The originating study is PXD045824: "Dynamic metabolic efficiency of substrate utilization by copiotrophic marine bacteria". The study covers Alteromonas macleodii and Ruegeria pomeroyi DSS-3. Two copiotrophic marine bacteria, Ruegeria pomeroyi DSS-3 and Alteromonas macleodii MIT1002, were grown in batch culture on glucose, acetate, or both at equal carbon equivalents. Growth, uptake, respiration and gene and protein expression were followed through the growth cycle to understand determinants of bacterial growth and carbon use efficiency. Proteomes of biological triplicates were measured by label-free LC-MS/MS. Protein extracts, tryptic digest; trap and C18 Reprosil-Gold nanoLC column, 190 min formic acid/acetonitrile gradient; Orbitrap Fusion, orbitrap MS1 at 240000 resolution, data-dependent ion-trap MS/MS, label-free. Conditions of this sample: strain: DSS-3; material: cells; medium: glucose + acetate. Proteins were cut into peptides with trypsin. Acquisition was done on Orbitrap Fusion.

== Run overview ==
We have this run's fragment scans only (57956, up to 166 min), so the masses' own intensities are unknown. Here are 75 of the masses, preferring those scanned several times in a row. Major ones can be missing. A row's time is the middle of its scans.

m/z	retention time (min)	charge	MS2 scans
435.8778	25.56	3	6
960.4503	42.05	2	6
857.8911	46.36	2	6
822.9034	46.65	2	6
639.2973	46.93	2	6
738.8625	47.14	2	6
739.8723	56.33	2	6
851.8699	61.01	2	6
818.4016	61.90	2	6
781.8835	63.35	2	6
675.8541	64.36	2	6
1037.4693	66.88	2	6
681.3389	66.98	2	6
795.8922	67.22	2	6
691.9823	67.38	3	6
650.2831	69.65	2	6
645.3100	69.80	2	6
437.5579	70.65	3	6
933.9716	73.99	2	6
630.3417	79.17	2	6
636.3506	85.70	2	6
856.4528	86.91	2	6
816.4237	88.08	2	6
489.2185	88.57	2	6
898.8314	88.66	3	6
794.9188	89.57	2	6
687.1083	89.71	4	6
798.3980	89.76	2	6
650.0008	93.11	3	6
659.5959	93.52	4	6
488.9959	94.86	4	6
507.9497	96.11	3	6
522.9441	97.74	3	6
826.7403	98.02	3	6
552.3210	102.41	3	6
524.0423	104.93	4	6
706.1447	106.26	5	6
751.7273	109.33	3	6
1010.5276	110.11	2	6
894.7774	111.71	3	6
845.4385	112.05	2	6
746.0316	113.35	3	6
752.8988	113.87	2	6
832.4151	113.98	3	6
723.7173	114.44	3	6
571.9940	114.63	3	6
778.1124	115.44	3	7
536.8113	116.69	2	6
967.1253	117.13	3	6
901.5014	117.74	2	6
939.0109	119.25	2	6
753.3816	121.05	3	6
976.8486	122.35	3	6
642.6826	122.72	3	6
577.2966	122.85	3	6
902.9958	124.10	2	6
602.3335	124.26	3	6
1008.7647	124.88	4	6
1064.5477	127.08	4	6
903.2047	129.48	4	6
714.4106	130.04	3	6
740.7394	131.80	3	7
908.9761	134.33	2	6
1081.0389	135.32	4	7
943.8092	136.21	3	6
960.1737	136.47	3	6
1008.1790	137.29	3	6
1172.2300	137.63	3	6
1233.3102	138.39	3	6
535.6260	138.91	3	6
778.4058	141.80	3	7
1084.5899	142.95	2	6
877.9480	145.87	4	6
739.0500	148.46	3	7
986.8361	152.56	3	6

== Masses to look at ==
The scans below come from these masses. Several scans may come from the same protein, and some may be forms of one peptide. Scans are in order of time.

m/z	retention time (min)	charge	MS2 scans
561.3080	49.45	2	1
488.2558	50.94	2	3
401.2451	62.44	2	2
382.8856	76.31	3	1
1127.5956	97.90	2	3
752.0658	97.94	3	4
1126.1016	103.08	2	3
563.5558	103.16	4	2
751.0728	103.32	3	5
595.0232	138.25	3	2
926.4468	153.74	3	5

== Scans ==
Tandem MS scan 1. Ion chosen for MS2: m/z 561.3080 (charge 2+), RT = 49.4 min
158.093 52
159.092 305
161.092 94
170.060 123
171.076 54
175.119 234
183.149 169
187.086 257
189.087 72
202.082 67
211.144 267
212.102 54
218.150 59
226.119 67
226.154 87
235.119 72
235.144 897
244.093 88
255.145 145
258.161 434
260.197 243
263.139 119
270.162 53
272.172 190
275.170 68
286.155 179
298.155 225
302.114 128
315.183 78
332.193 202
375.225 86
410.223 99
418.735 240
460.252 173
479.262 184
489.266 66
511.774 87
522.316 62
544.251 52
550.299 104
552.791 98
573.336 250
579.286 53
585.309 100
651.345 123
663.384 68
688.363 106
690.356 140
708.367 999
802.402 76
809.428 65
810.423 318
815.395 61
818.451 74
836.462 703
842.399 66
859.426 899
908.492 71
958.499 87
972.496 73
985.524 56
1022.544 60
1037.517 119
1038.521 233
Putative peptide: VWKGTAFGGAK - 99%
Protein: S-(hydroxymethyl)glutathione dehydrogenase (SPO3850, Q5LLS1)
Marked peaks:
159.092: W immonium
218.150: y2
258.161: a2
275.170: y3
286.155: b2
332.193: y4
410.223: y9-NH3++
418.735: y9++
479.262: y5
511.774: y10++
550.299: y6
552.791: p-NH3++
651.345: y7
690.356: y8-H2O
708.367: y8
818.451: y9-H2O
836.462: y9
1022.544: y10

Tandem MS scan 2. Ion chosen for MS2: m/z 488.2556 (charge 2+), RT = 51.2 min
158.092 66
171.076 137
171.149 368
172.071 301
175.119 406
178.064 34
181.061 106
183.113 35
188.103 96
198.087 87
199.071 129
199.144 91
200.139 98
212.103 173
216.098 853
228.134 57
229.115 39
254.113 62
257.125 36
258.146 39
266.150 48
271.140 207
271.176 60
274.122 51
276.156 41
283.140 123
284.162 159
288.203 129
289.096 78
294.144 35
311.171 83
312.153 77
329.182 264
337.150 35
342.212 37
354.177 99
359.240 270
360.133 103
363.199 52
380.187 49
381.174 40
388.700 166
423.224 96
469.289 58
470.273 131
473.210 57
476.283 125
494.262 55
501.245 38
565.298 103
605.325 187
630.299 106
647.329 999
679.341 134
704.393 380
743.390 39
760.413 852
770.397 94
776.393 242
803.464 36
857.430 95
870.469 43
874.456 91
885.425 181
Putative peptide: TNLC[Carbamidomethyl]QAIR - 99%
Protein: S-(hydroxymethyl)glutathione dehydrogenase (SPO3850, Q5LLS1)
Marked peaks:
158.092: y1-NH3
175.119: y1
188.103: a2
198.087: b2-H2O
199.071: b2-NH3
200.139: int. NL-CO
216.098: b2
228.134: int. NL
271.176: y2-NH3
274.122: int. LC[Carbamidomethyl]
288.203: y2
289.096: int. C[Carbamidomethyl]Q
311.171: b3-H2O
312.153: b3-NH3
329.182: b3
342.212: y3-NH3
359.240: y3
360.133: int. C[Carbamidomethyl]QA
469.289: y4-H2O
470.273: y4-NH3
630.299: y5-NH3
647.329: y5
743.390: y6-NH3
760.413: y6
857.430: y7-NH3
874.456: y7
Likely co-fragmented peptide: NGVVELTSR, 2+, precursor 487.77. Ions: b2 172.071, b3 271.140, y3 363.199, y4 476.283, y5 605.325, y6 704.393, y7 803.464

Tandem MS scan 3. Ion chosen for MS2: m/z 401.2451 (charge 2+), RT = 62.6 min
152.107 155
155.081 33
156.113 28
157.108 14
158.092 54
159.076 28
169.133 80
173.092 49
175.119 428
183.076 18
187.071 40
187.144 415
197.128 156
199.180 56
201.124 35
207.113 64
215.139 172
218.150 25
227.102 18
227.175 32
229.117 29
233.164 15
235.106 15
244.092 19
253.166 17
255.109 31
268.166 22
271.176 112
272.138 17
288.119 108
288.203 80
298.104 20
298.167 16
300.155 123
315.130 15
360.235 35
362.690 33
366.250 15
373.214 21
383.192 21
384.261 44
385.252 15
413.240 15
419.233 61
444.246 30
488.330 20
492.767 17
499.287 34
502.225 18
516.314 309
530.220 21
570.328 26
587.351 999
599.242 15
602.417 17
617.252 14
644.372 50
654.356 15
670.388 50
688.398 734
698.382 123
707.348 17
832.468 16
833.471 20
Putative peptide: LTADLIR - 85%
Protein: Succinyl-diaminopimelate desuccinylase (dapE, Q5LN80)
Marked peaks:
155.081: int. TA-H2O
157.108: y1-H2O
158.092: y1-NH3
159.076: int. AD-CO
173.092: int. TA
175.119: y1
187.071: int. AD
187.144: a2
197.128: b2-H2O
199.180: int. LI-CO
201.124: int. DL-CO
215.139: b2
227.175: int. LI
229.117: int. DL
268.166: b3-H2O
271.176: y2-NH3
288.119: int. TAD
288.203: y2
300.155: int. ADL
383.192: b4-H2O
384.261: y3-NH3
413.240: int. ADLI
499.287: y4-NH3
516.314: y4
570.328: y5-NH3
587.351: y5
670.388: y6-H2O
688.398: y6

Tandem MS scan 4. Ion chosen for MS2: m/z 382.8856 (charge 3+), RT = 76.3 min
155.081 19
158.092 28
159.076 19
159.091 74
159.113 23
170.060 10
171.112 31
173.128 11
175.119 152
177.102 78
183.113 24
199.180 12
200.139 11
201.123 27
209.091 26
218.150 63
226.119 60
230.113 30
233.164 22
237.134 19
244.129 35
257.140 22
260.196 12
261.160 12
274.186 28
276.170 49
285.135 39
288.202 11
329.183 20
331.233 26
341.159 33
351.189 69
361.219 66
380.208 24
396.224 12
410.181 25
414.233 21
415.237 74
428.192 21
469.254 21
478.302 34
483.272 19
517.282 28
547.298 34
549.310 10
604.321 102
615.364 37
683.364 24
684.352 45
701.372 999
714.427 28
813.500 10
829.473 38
Putative peptide: LGFKPGWSVR - 99%
Protein: DUF3052 domain-containing protein (SPO0513, Q5LW30)
Marked peaks:
155.081: int. PG
158.092: y1-NH3
159.091: W immonium
171.112: b2
175.119: y1
274.186: y2
276.170: int. FK
341.159: int. PGW
351.189: y6++
361.219: y3
415.237: y7++
428.192: int. PGWS
469.254: int. KPGW
517.282: y9++
547.298: y4
604.321: y5
683.364: y6-H2O
684.352: y6-NH3
701.372: y6
829.473: y7

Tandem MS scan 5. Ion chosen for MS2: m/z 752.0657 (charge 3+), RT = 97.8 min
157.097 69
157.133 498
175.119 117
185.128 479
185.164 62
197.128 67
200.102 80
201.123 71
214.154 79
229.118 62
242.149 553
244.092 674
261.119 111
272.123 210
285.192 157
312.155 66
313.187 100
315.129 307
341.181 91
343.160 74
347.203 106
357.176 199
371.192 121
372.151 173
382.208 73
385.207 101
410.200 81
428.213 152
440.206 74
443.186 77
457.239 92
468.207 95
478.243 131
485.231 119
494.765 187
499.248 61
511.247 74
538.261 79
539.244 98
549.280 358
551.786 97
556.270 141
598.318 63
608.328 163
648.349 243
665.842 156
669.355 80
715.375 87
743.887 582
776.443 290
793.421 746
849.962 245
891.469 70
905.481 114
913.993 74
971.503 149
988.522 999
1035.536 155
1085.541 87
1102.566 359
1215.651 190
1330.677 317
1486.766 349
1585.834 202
Putative peptide: LAGADQIVGVDLNPDKVAMATR - 99%
Protein: S-(hydroxymethyl)glutathione dehydrogenase (SPO3850, Q5LLS1)
Marked peaks:
157.097: int. VG
157.133: a2
175.119: y1
185.128: b2
200.102: int. AGA
201.123: int. DL-CO
214.154: a3
229.118: int. DL
242.149: b3
244.092: int. DQ
272.123: int. GVD
285.192: a4
313.187: b4
315.129: int. ADQ
341.181: int. PDK
343.160: int. DLN
347.203: y3
357.176: int. DQI
371.192: int. VGVD
372.151: int. GADQ
385.207: int. GVDL
410.200: b5-H2O
428.213: b5
478.243: y4
494.765: y9++
538.261: b6-H2O
539.244: b6-NH3
549.280: y5
551.786: y10++
556.270: b6
608.328: y11++
648.349: y6
665.842: y12++
669.355: b7
715.375: y13++
743.887: y14++
776.443: y7
793.421: y15++
849.962: y16++
891.469: y8
905.481: y17-NH3++
913.993: y17++
971.503: y18++
988.522: y9
1035.536: y20++
1085.541: y10-NH3
1102.566: y10
1215.651: y11
1330.677: y12
1486.766: y14
1585.834: y15

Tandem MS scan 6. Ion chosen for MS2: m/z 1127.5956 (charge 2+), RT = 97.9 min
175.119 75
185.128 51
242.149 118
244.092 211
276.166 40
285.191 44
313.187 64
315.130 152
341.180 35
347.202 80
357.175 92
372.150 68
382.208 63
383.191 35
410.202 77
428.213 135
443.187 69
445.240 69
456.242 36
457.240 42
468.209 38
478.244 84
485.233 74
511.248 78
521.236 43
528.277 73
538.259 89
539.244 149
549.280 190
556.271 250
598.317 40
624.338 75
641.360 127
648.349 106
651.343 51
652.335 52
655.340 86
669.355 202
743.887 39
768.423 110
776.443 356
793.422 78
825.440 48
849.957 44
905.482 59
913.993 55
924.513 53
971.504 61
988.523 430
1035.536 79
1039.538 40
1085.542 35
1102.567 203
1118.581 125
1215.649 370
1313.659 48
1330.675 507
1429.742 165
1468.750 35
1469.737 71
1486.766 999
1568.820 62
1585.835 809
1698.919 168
The same neutral mass as scan 5, in a different charge state and at about the same time. The peaks in common include that scan's y14, y14++, y15, y15++, y16++, y17++, y18++ and y20++.
Putative peptide: LAGADQIVGVDLNPDKVAMATR - 99%
Protein: S-(hydroxymethyl)glutathione dehydrogenase (SPO3850, Q5LLS1)
Marked peaks:
175.119: y1
185.128: b2
242.149: b3
244.092: int. DQ
276.166: y2
285.191: a4
313.187: b4
315.130: int. ADQ
341.180: int. PDK
347.202: y3
357.175: int. DQI
372.150: int. GADQ
410.202: b5-H2O
428.213: b5
456.242: int. DQIV
478.244: y4
528.277: a6
538.259: b6-H2O
539.244: b6-NH3
549.280: y5
556.271: b6
641.360: a7
648.349: y6
651.343: b7-H2O
652.335: b7-NH3
669.355: b7
743.887: y14++
768.423: b8
776.443: y7
793.422: y15++
825.440: b9
849.957: y16++
905.482: y17-NH3++
913.993: y17++
924.513: b10
971.504: y18++
988.523: y9
1035.536: y20++
1039.538: b11
1085.542: y10-NH3
1102.567: y10
1118.581: p-H2O++
1215.649: y11
1313.659: y12-NH3
1330.675: y12
1429.742: y13
1468.750: y14-H2O
1469.737: y14-NH3
1486.766: y14
1568.820: y15-NH3
1585.835: y15
1698.919: y16

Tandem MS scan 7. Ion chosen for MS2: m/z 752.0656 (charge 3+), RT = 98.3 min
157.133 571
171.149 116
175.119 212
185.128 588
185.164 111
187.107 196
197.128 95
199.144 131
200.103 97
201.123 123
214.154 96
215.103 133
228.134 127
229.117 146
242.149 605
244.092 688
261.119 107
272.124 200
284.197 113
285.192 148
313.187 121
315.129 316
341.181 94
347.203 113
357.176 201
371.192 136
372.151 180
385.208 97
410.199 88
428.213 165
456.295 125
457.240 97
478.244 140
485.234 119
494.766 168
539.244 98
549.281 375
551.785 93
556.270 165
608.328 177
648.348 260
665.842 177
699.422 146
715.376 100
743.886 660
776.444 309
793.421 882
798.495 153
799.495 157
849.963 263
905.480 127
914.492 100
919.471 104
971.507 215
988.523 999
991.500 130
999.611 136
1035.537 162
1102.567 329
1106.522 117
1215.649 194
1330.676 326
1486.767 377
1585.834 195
The same precursor as scan 5. The peaks in common include that scan's y13++, y14, y14++, y15, y15++, y16++, y18++ and y20++.
Putative peptide: LAGADQIVGVDLNPDKVAMATR - 99%
Protein: S-(hydroxymethyl)glutathione dehydrogenase (SPO3850, Q5LLS1)
Marked peaks:
157.133: a2
175.119: y1
185.128: b2
187.107: int. VD-CO
200.103: int. AGA
201.123: int. DL-CO
214.154: a3
215.103: int. VD
228.134: int. LN
229.117: int. DL
242.149: b3
244.092: int. DQ
272.124: int. GVD
285.192: a4
313.187: b4
315.129: int. ADQ
341.181: int. PDK
347.203: y3
357.176: int. DQI
371.192: int. VGVD
372.151: int. GADQ
385.208: int. GVDL
410.199: b5-H2O
428.213: b5
478.244: y4
494.766: y9++
539.244: b6-NH3
549.281: y5
551.785: y10++
556.270: b6
608.328: y11++
648.348: y6
665.842: y12++
715.376: y13++
743.886: y14++
776.444: y7
793.421: y15++
849.963: y16++
905.480: y17-NH3++
971.507: y18++
988.523: y9
1035.537: y20++
1102.567: y10
1215.649: y11
1330.676: y12
1486.767: y14
1585.834: y15

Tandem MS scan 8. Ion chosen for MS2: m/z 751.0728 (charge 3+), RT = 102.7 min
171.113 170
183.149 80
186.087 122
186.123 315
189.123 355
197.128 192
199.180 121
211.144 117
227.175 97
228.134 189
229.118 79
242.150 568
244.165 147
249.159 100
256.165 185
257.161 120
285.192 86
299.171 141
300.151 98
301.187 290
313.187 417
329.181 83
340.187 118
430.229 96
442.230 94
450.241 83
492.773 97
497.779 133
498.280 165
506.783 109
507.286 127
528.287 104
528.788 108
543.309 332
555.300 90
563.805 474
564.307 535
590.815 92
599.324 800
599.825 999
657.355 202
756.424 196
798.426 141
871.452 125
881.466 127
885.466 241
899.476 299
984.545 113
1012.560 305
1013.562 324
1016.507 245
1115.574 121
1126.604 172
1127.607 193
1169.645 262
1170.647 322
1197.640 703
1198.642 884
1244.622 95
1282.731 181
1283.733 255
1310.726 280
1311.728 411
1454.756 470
Putative peptide: AAVAVEAGKPLEVMEVNLEGPK - 99%
Protein: S-(hydroxymethyl)glutathione dehydrogenase (SPO3850, Q5LLS1)
Marked peaks:
242.150: b3
244.165: y2
257.161: int. AGK
285.192: a4
301.187: y3
313.187: b4
329.181: y6++
340.187: int. PLE
430.229: y4
543.309: y5
657.355: y6
756.424: y7
885.466: y8
1016.507: y9
1115.574: y10
1244.622: y11
1454.756: y13
Likely co-fragmented peptide: AAIMRPSATLNAIIG, 2+, precursor 749.92. Ions: y2 189.123, b3 256.165, b8 798.426, b9 899.476, b10 1012.560, b11 1126.604, b12 1197.640, b13 1310.726

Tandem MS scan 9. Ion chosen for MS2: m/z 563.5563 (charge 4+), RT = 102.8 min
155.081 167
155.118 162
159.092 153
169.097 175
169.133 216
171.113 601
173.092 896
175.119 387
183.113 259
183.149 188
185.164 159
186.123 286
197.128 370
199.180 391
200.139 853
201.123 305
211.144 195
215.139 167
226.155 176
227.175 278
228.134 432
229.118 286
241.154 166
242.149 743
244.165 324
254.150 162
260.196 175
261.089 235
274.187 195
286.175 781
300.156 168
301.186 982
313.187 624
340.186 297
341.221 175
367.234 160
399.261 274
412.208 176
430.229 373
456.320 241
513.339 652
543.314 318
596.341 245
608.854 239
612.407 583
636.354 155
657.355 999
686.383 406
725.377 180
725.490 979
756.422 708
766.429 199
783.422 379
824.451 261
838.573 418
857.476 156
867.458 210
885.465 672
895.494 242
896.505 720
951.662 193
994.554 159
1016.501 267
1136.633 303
Same neutral mass as scan 8, at another charge and at about the same time. Shared peaks include that scan's y2, y3, y4, y5, y6, y7, y8 and y9.
Putative peptide: AAVAVEAGKPLEVMEVNLEGPK - 99%
Protein: S-(hydroxymethyl)glutathione dehydrogenase (SPO3850, Q5LLS1)
Marked peaks:
226.155: y2-H2O
242.149: b3
244.165: y2
300.156: int. AVE
301.186: y3
313.187: b4
340.186: int. PLE
341.221: int. AVAV
430.229: y4
543.314: y5
657.355: y6
756.422: y7
783.422: y14-NH3++
867.458: y8-H2O
885.465: y8
1016.501: y9
1136.633: b12
Likely co-fragmented peptide: TALILVGPVLK, 2+, precursor 562.38. Ions: b2 173.092, y2 260.196, b3 286.175, b4 399.261, y4 456.320, y5 513.339, y6 612.407, y7 725.490, y8 838.573, y9 951.662

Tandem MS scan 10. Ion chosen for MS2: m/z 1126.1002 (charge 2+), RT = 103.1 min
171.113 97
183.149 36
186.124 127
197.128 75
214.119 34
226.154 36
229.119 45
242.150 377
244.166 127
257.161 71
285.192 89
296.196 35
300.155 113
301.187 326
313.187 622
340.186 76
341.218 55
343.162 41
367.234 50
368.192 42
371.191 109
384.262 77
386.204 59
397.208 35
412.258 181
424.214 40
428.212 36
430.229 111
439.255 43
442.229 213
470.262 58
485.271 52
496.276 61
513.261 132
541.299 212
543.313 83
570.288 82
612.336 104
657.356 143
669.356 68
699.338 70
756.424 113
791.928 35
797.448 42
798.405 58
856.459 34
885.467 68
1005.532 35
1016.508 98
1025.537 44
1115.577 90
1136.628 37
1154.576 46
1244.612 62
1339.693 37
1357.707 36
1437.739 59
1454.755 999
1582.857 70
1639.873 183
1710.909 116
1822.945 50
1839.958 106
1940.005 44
Same neutral mass as scan 9, at another charge and at about the same time. Shared peaks include that scan's y2, y3, y4, y5, y6, y7, y8 and y9.
Putative peptide: AAVAVEAGKPLEVMEVNLEGPK - 99%
Protein: S-(hydroxymethyl)glutathione dehydrogenase (SPO3850, Q5LLS1)
Marked peaks:
171.113: int. AV
186.124: int. GK
214.119: int. VN
226.154: y2-H2O
229.119: int. VE
242.150: b3
244.166: y2
257.161: int. AGK
285.192: a4
300.155: int. AVE
301.187: y3
313.187: b4
340.186: int. PLE
341.218: int. AVAV
343.162: int. EVN
371.191: int. AVEA
384.262: a5
386.204: int. EAGK
397.208: int. LEGP
412.258: b5
430.229: y4
439.255: int. PLEV
541.299: b6
543.313: y5
612.336: b7
657.356: y6
669.356: b8
699.338: int. PLEVME
756.424: y7
791.928: y14++
797.448: b9
885.467: y8
1005.532: y19++
1016.508: y9
1115.577: y10
1136.628: b12
1244.612: y11
1339.693: y12-H2O
1357.707: y12
1437.739: y13-NH3
1454.755: y13
1582.857: y14
1639.873: y15
1710.909: y16
1839.958: y17

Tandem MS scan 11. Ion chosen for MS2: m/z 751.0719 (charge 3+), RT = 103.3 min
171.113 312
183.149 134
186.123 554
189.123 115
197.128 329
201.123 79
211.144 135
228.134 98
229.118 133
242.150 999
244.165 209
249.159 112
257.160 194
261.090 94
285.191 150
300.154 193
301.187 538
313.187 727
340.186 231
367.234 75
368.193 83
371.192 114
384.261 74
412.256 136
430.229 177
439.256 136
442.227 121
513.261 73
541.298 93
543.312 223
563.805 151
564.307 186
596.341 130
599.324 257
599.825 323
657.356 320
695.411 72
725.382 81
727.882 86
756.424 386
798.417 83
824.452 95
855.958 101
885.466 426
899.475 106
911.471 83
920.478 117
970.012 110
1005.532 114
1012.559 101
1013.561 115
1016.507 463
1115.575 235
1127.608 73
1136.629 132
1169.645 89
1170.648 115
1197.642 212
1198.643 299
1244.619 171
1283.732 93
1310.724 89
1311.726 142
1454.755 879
The same neutral mass as scan 9, at another charge and at about the same time. Recurring here: that scan's y2, y3, y4, y5, y6, y7, y8 and y9.
Putative peptide: AAVAVEAGKPLEVMEVNLEGPK - 99%
Protein: S-(hydroxymethyl)glutathione dehydrogenase (SPO3850, Q5LLS1)
Marked peaks:
171.113: int. AV
183.149: int. PL-CO
186.123: int. GK
201.123: int. VE-CO
211.144: int. PL
228.134: int. NL
229.118: int. VE
242.150: b3
244.165: y2
257.160: int. AGK
261.090: int. ME
285.191: a4
300.154: int. AVE
301.187: y3
313.187: b4
340.186: int. PLE
371.192: int. AVEA
384.261: a5
412.256: b5
430.229: y4
439.256: int. PLEV
541.298: b6
543.312: y5
657.356: y6
727.882: y13++
756.424: y7
855.958: y16++
885.466: y8
911.471: y17-H2O++
920.478: y17++
970.012: y18++
1005.532: y19++
1016.507: y9
1115.575: y10
1136.629: b12
1244.619: y11
1454.755: y13
Likely co-fragmented peptide: AAIMRPSATLNAIIG, 2+, precursor 749.92. Ions: y2 189.123, b9 899.475, b10 1012.559, b12 1197.642, b13 1310.724

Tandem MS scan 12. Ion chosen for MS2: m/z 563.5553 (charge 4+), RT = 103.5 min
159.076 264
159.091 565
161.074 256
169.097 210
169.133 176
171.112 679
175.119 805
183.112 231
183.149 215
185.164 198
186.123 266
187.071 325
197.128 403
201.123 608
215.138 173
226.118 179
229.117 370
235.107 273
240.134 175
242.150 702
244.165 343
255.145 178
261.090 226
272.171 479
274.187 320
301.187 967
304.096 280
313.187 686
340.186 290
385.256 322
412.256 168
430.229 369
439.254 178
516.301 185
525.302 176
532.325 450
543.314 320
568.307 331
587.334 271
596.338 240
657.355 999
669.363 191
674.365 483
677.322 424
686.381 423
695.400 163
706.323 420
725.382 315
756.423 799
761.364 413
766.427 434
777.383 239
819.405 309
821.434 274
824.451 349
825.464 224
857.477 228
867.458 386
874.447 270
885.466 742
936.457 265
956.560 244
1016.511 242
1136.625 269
The same neutral mass as scan 11, in a different charge state and at about the same time. Recurring here: that scan's y2, y3, y4, y5, y6, y7, y8 and y9.
Putative peptide: AAVAVEAGKPLEVMEVNLEGPK - 99%
Protein: S-(hydroxymethyl)glutathione dehydrogenase (SPO3850, Q5LLS1)
Marked peaks:
242.150: b3
244.165: y2
301.187: y3
313.187: b4
340.186: int. PLE
412.256: b5
430.229: y4
439.254: int. PLEV
525.302: y5-H2O
543.314: y5
657.355: y6
669.363: b8
756.423: y7
867.458: y8-H2O
885.466: y8
1016.511: y9
1136.625: b12

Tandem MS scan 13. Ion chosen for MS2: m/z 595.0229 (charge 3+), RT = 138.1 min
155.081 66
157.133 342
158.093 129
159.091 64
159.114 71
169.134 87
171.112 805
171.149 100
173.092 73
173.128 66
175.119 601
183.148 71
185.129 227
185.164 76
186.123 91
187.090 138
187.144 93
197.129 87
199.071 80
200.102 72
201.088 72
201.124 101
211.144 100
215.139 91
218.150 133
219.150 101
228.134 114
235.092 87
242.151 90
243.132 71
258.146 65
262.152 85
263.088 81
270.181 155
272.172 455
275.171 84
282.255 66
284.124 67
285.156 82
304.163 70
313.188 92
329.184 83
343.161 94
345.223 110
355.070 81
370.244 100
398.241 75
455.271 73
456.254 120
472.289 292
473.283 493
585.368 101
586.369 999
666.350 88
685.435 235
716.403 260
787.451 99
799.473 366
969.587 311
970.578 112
Putative peptide: AVVFGLGGIGLNVIQGLR - 99%
Protein: S-(hydroxymethyl)glutathione dehydrogenase (SPO3850, Q5LLS1)
Marked peaks:
158.093: y1-NH3
171.112: b2
175.119: y1
228.134: int. LN
242.151: int. IQ
270.181: b3
285.156: int. GLN
304.163: int. VFG
345.223: y3
398.241: int. IGLN
455.271: y4-H2O
456.254: b5-H2O
473.283: y4
586.369: y5
685.435: y6
799.473: y7
969.587: y9

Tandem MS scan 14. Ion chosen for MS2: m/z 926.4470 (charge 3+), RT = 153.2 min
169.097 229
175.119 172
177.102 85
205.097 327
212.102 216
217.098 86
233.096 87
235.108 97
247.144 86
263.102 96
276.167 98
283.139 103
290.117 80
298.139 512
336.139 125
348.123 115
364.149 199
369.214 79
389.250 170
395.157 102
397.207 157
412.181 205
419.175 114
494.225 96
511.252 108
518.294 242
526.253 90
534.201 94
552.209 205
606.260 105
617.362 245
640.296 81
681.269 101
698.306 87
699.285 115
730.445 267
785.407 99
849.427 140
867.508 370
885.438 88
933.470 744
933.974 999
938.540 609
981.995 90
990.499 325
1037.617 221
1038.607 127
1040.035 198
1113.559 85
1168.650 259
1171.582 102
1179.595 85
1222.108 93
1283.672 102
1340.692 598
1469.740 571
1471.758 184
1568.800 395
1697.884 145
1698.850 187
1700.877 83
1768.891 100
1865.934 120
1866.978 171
Putative peptide: FGMTDFVNPAEVEGDMVAHLVELTR - 99%
Protein: S-(hydroxymethyl)glutathione dehydrogenase (SPO3850, Q5LLS1)
Marked peaks:
169.097: int. PA
175.119: y1
177.102: a2
205.097: b2
212.102: int. NP
233.096: int. MT
235.108: int. DF-CO
247.144: int. FV
263.102: int. DF
276.167: y2
283.139: int. NPA
290.117: int. GMT
298.139: int. PAE
336.139: b3
348.123: int. MTD
364.149: int. TDF
389.250: y3
397.207: int. PAEV
412.181: int. NPAE
419.175: b4-H2O
518.294: y4
526.253: int. PAEVE
534.201: b5-H2O
552.209: b5
617.362: y5
681.269: b6-H2O
699.285: b6
730.445: y6
849.427: y15++
867.508: y7
933.470: y17++
933.974: y17++ 13C
938.540: y8
981.995: y18-NH3++
990.499: y18++
1037.617: y9
1040.035: y19++
1113.559: y20++
1168.650: y10
1283.672: y11
1340.692: y12
1469.740: y13
1568.800: y14
1697.884: y15
1768.891: y16
1865.934: y17

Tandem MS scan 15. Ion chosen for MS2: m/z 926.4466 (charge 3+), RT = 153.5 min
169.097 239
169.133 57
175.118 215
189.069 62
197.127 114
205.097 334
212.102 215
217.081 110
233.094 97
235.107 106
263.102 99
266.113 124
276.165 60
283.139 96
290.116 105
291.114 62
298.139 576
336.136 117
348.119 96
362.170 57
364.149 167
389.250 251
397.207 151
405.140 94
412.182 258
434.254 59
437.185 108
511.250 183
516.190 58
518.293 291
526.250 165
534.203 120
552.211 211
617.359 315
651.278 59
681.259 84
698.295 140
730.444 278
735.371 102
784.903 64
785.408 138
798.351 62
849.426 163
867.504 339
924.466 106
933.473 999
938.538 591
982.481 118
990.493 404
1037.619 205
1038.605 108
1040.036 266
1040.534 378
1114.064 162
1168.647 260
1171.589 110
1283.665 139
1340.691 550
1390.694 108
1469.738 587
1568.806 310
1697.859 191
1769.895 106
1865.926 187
Same precursor as scan 14 and at about the same time. The peaks in common include that scan's y13, y14, y15, y15++, y17, y17++, y18++ and y19++.
Putative peptide: FGMTDFVNPAEVEGDMVAHLVELTR - 99%
Protein: S-(hydroxymethyl)glutathione dehydrogenase (SPO3850, Q5LLS1)
Marked peaks:
169.097: int. PA
175.118: y1
189.069: int. GM
205.097: b2
212.102: int. NP
217.081: int. TD
233.094: int. MT
235.107: int. DF-CO
263.102: int. DF
276.165: y2
283.139: int. NPA
290.116: int. GMT
298.139: int. PAE
336.136: b3
348.119: int. MTD
362.170: int. DFV
364.149: int. TDF
389.250: y3
397.207: int. PAEV
405.140: int. GMTD
412.182: int. NPAE
434.254: y7++
437.185: b4
518.293: y4
526.250: int. PAEVE
534.203: b5-H2O
552.211: b5
617.359: y5
730.444: y6
735.371: y13++
784.903: y14++
798.351: b7
849.426: y15++
867.504: y7
924.466: y17-H2O++
933.473: y17++
938.538: y8
990.493: y18++
1037.619: y9
1040.036: y19++
1040.534: y19++ 13C
1168.647: y10
1283.665: y11
1340.691: y12
1469.738: y13
1568.806: y14
1697.859: y15
1865.926: y17

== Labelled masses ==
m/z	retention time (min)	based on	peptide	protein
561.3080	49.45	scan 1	VWKGTAFGGAK	S-(hydroxymethyl)glutathione dehydrogenase (Q5LLS1)
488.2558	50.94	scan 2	TNLC[Carbamidomethyl]QAIR	S-(hydroxymethyl)glutathione dehydrogenase (Q5LLS1)
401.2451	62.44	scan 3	LTADLIR	dapE
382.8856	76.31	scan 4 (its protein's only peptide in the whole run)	LGFKPGWSVR	DUF3052 domain-containing protein (Q5LW30) (rests on one peptide)
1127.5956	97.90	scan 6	LAGADQIVGVDLNPDKVAMATR	S-(hydroxymethyl)glutathione dehydrogenase (Q5LLS1)
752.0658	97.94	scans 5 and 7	LAGADQIVGVDLNPDKVAMATR	S-(hydroxymethyl)glutathione dehydrogenase (Q5LLS1)
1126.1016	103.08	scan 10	AAVAVEAGKPLEVMEVNLEGPK	S-(hydroxymethyl)glutathione dehydrogenase (Q5LLS1)
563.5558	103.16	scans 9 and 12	AAVAVEAGKPLEVMEVNLEGPK	S-(hydroxymethyl)glutathione dehydrogenase (Q5LLS1)
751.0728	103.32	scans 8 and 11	AAVAVEAGKPLEVMEVNLEGPK	S-(hydroxymethyl)glutathione dehydrogenase (Q5LLS1)
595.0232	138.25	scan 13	AVVFGLGGIGLNVIQGLR	S-(hydroxymethyl)glutathione dehydrogenase (Q5LLS1)
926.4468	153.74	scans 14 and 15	FGMTDFVNPAEVEGDMVAHLVELTR	S-(hydroxymethyl)glutathione dehydrogenase (Q5LLS1)

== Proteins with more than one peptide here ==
- Scans 1, 2, 5, 6, 7, 8, 9, 10, 11, 12, 13, 14 and 15: 6 peptides of S-(hydroxymethyl)glutathione dehydrogenase (SPO3850, Q5LLS1). These scans cover residues 5-26, 103-110, 191-255 and 309-319 of its 370 residues.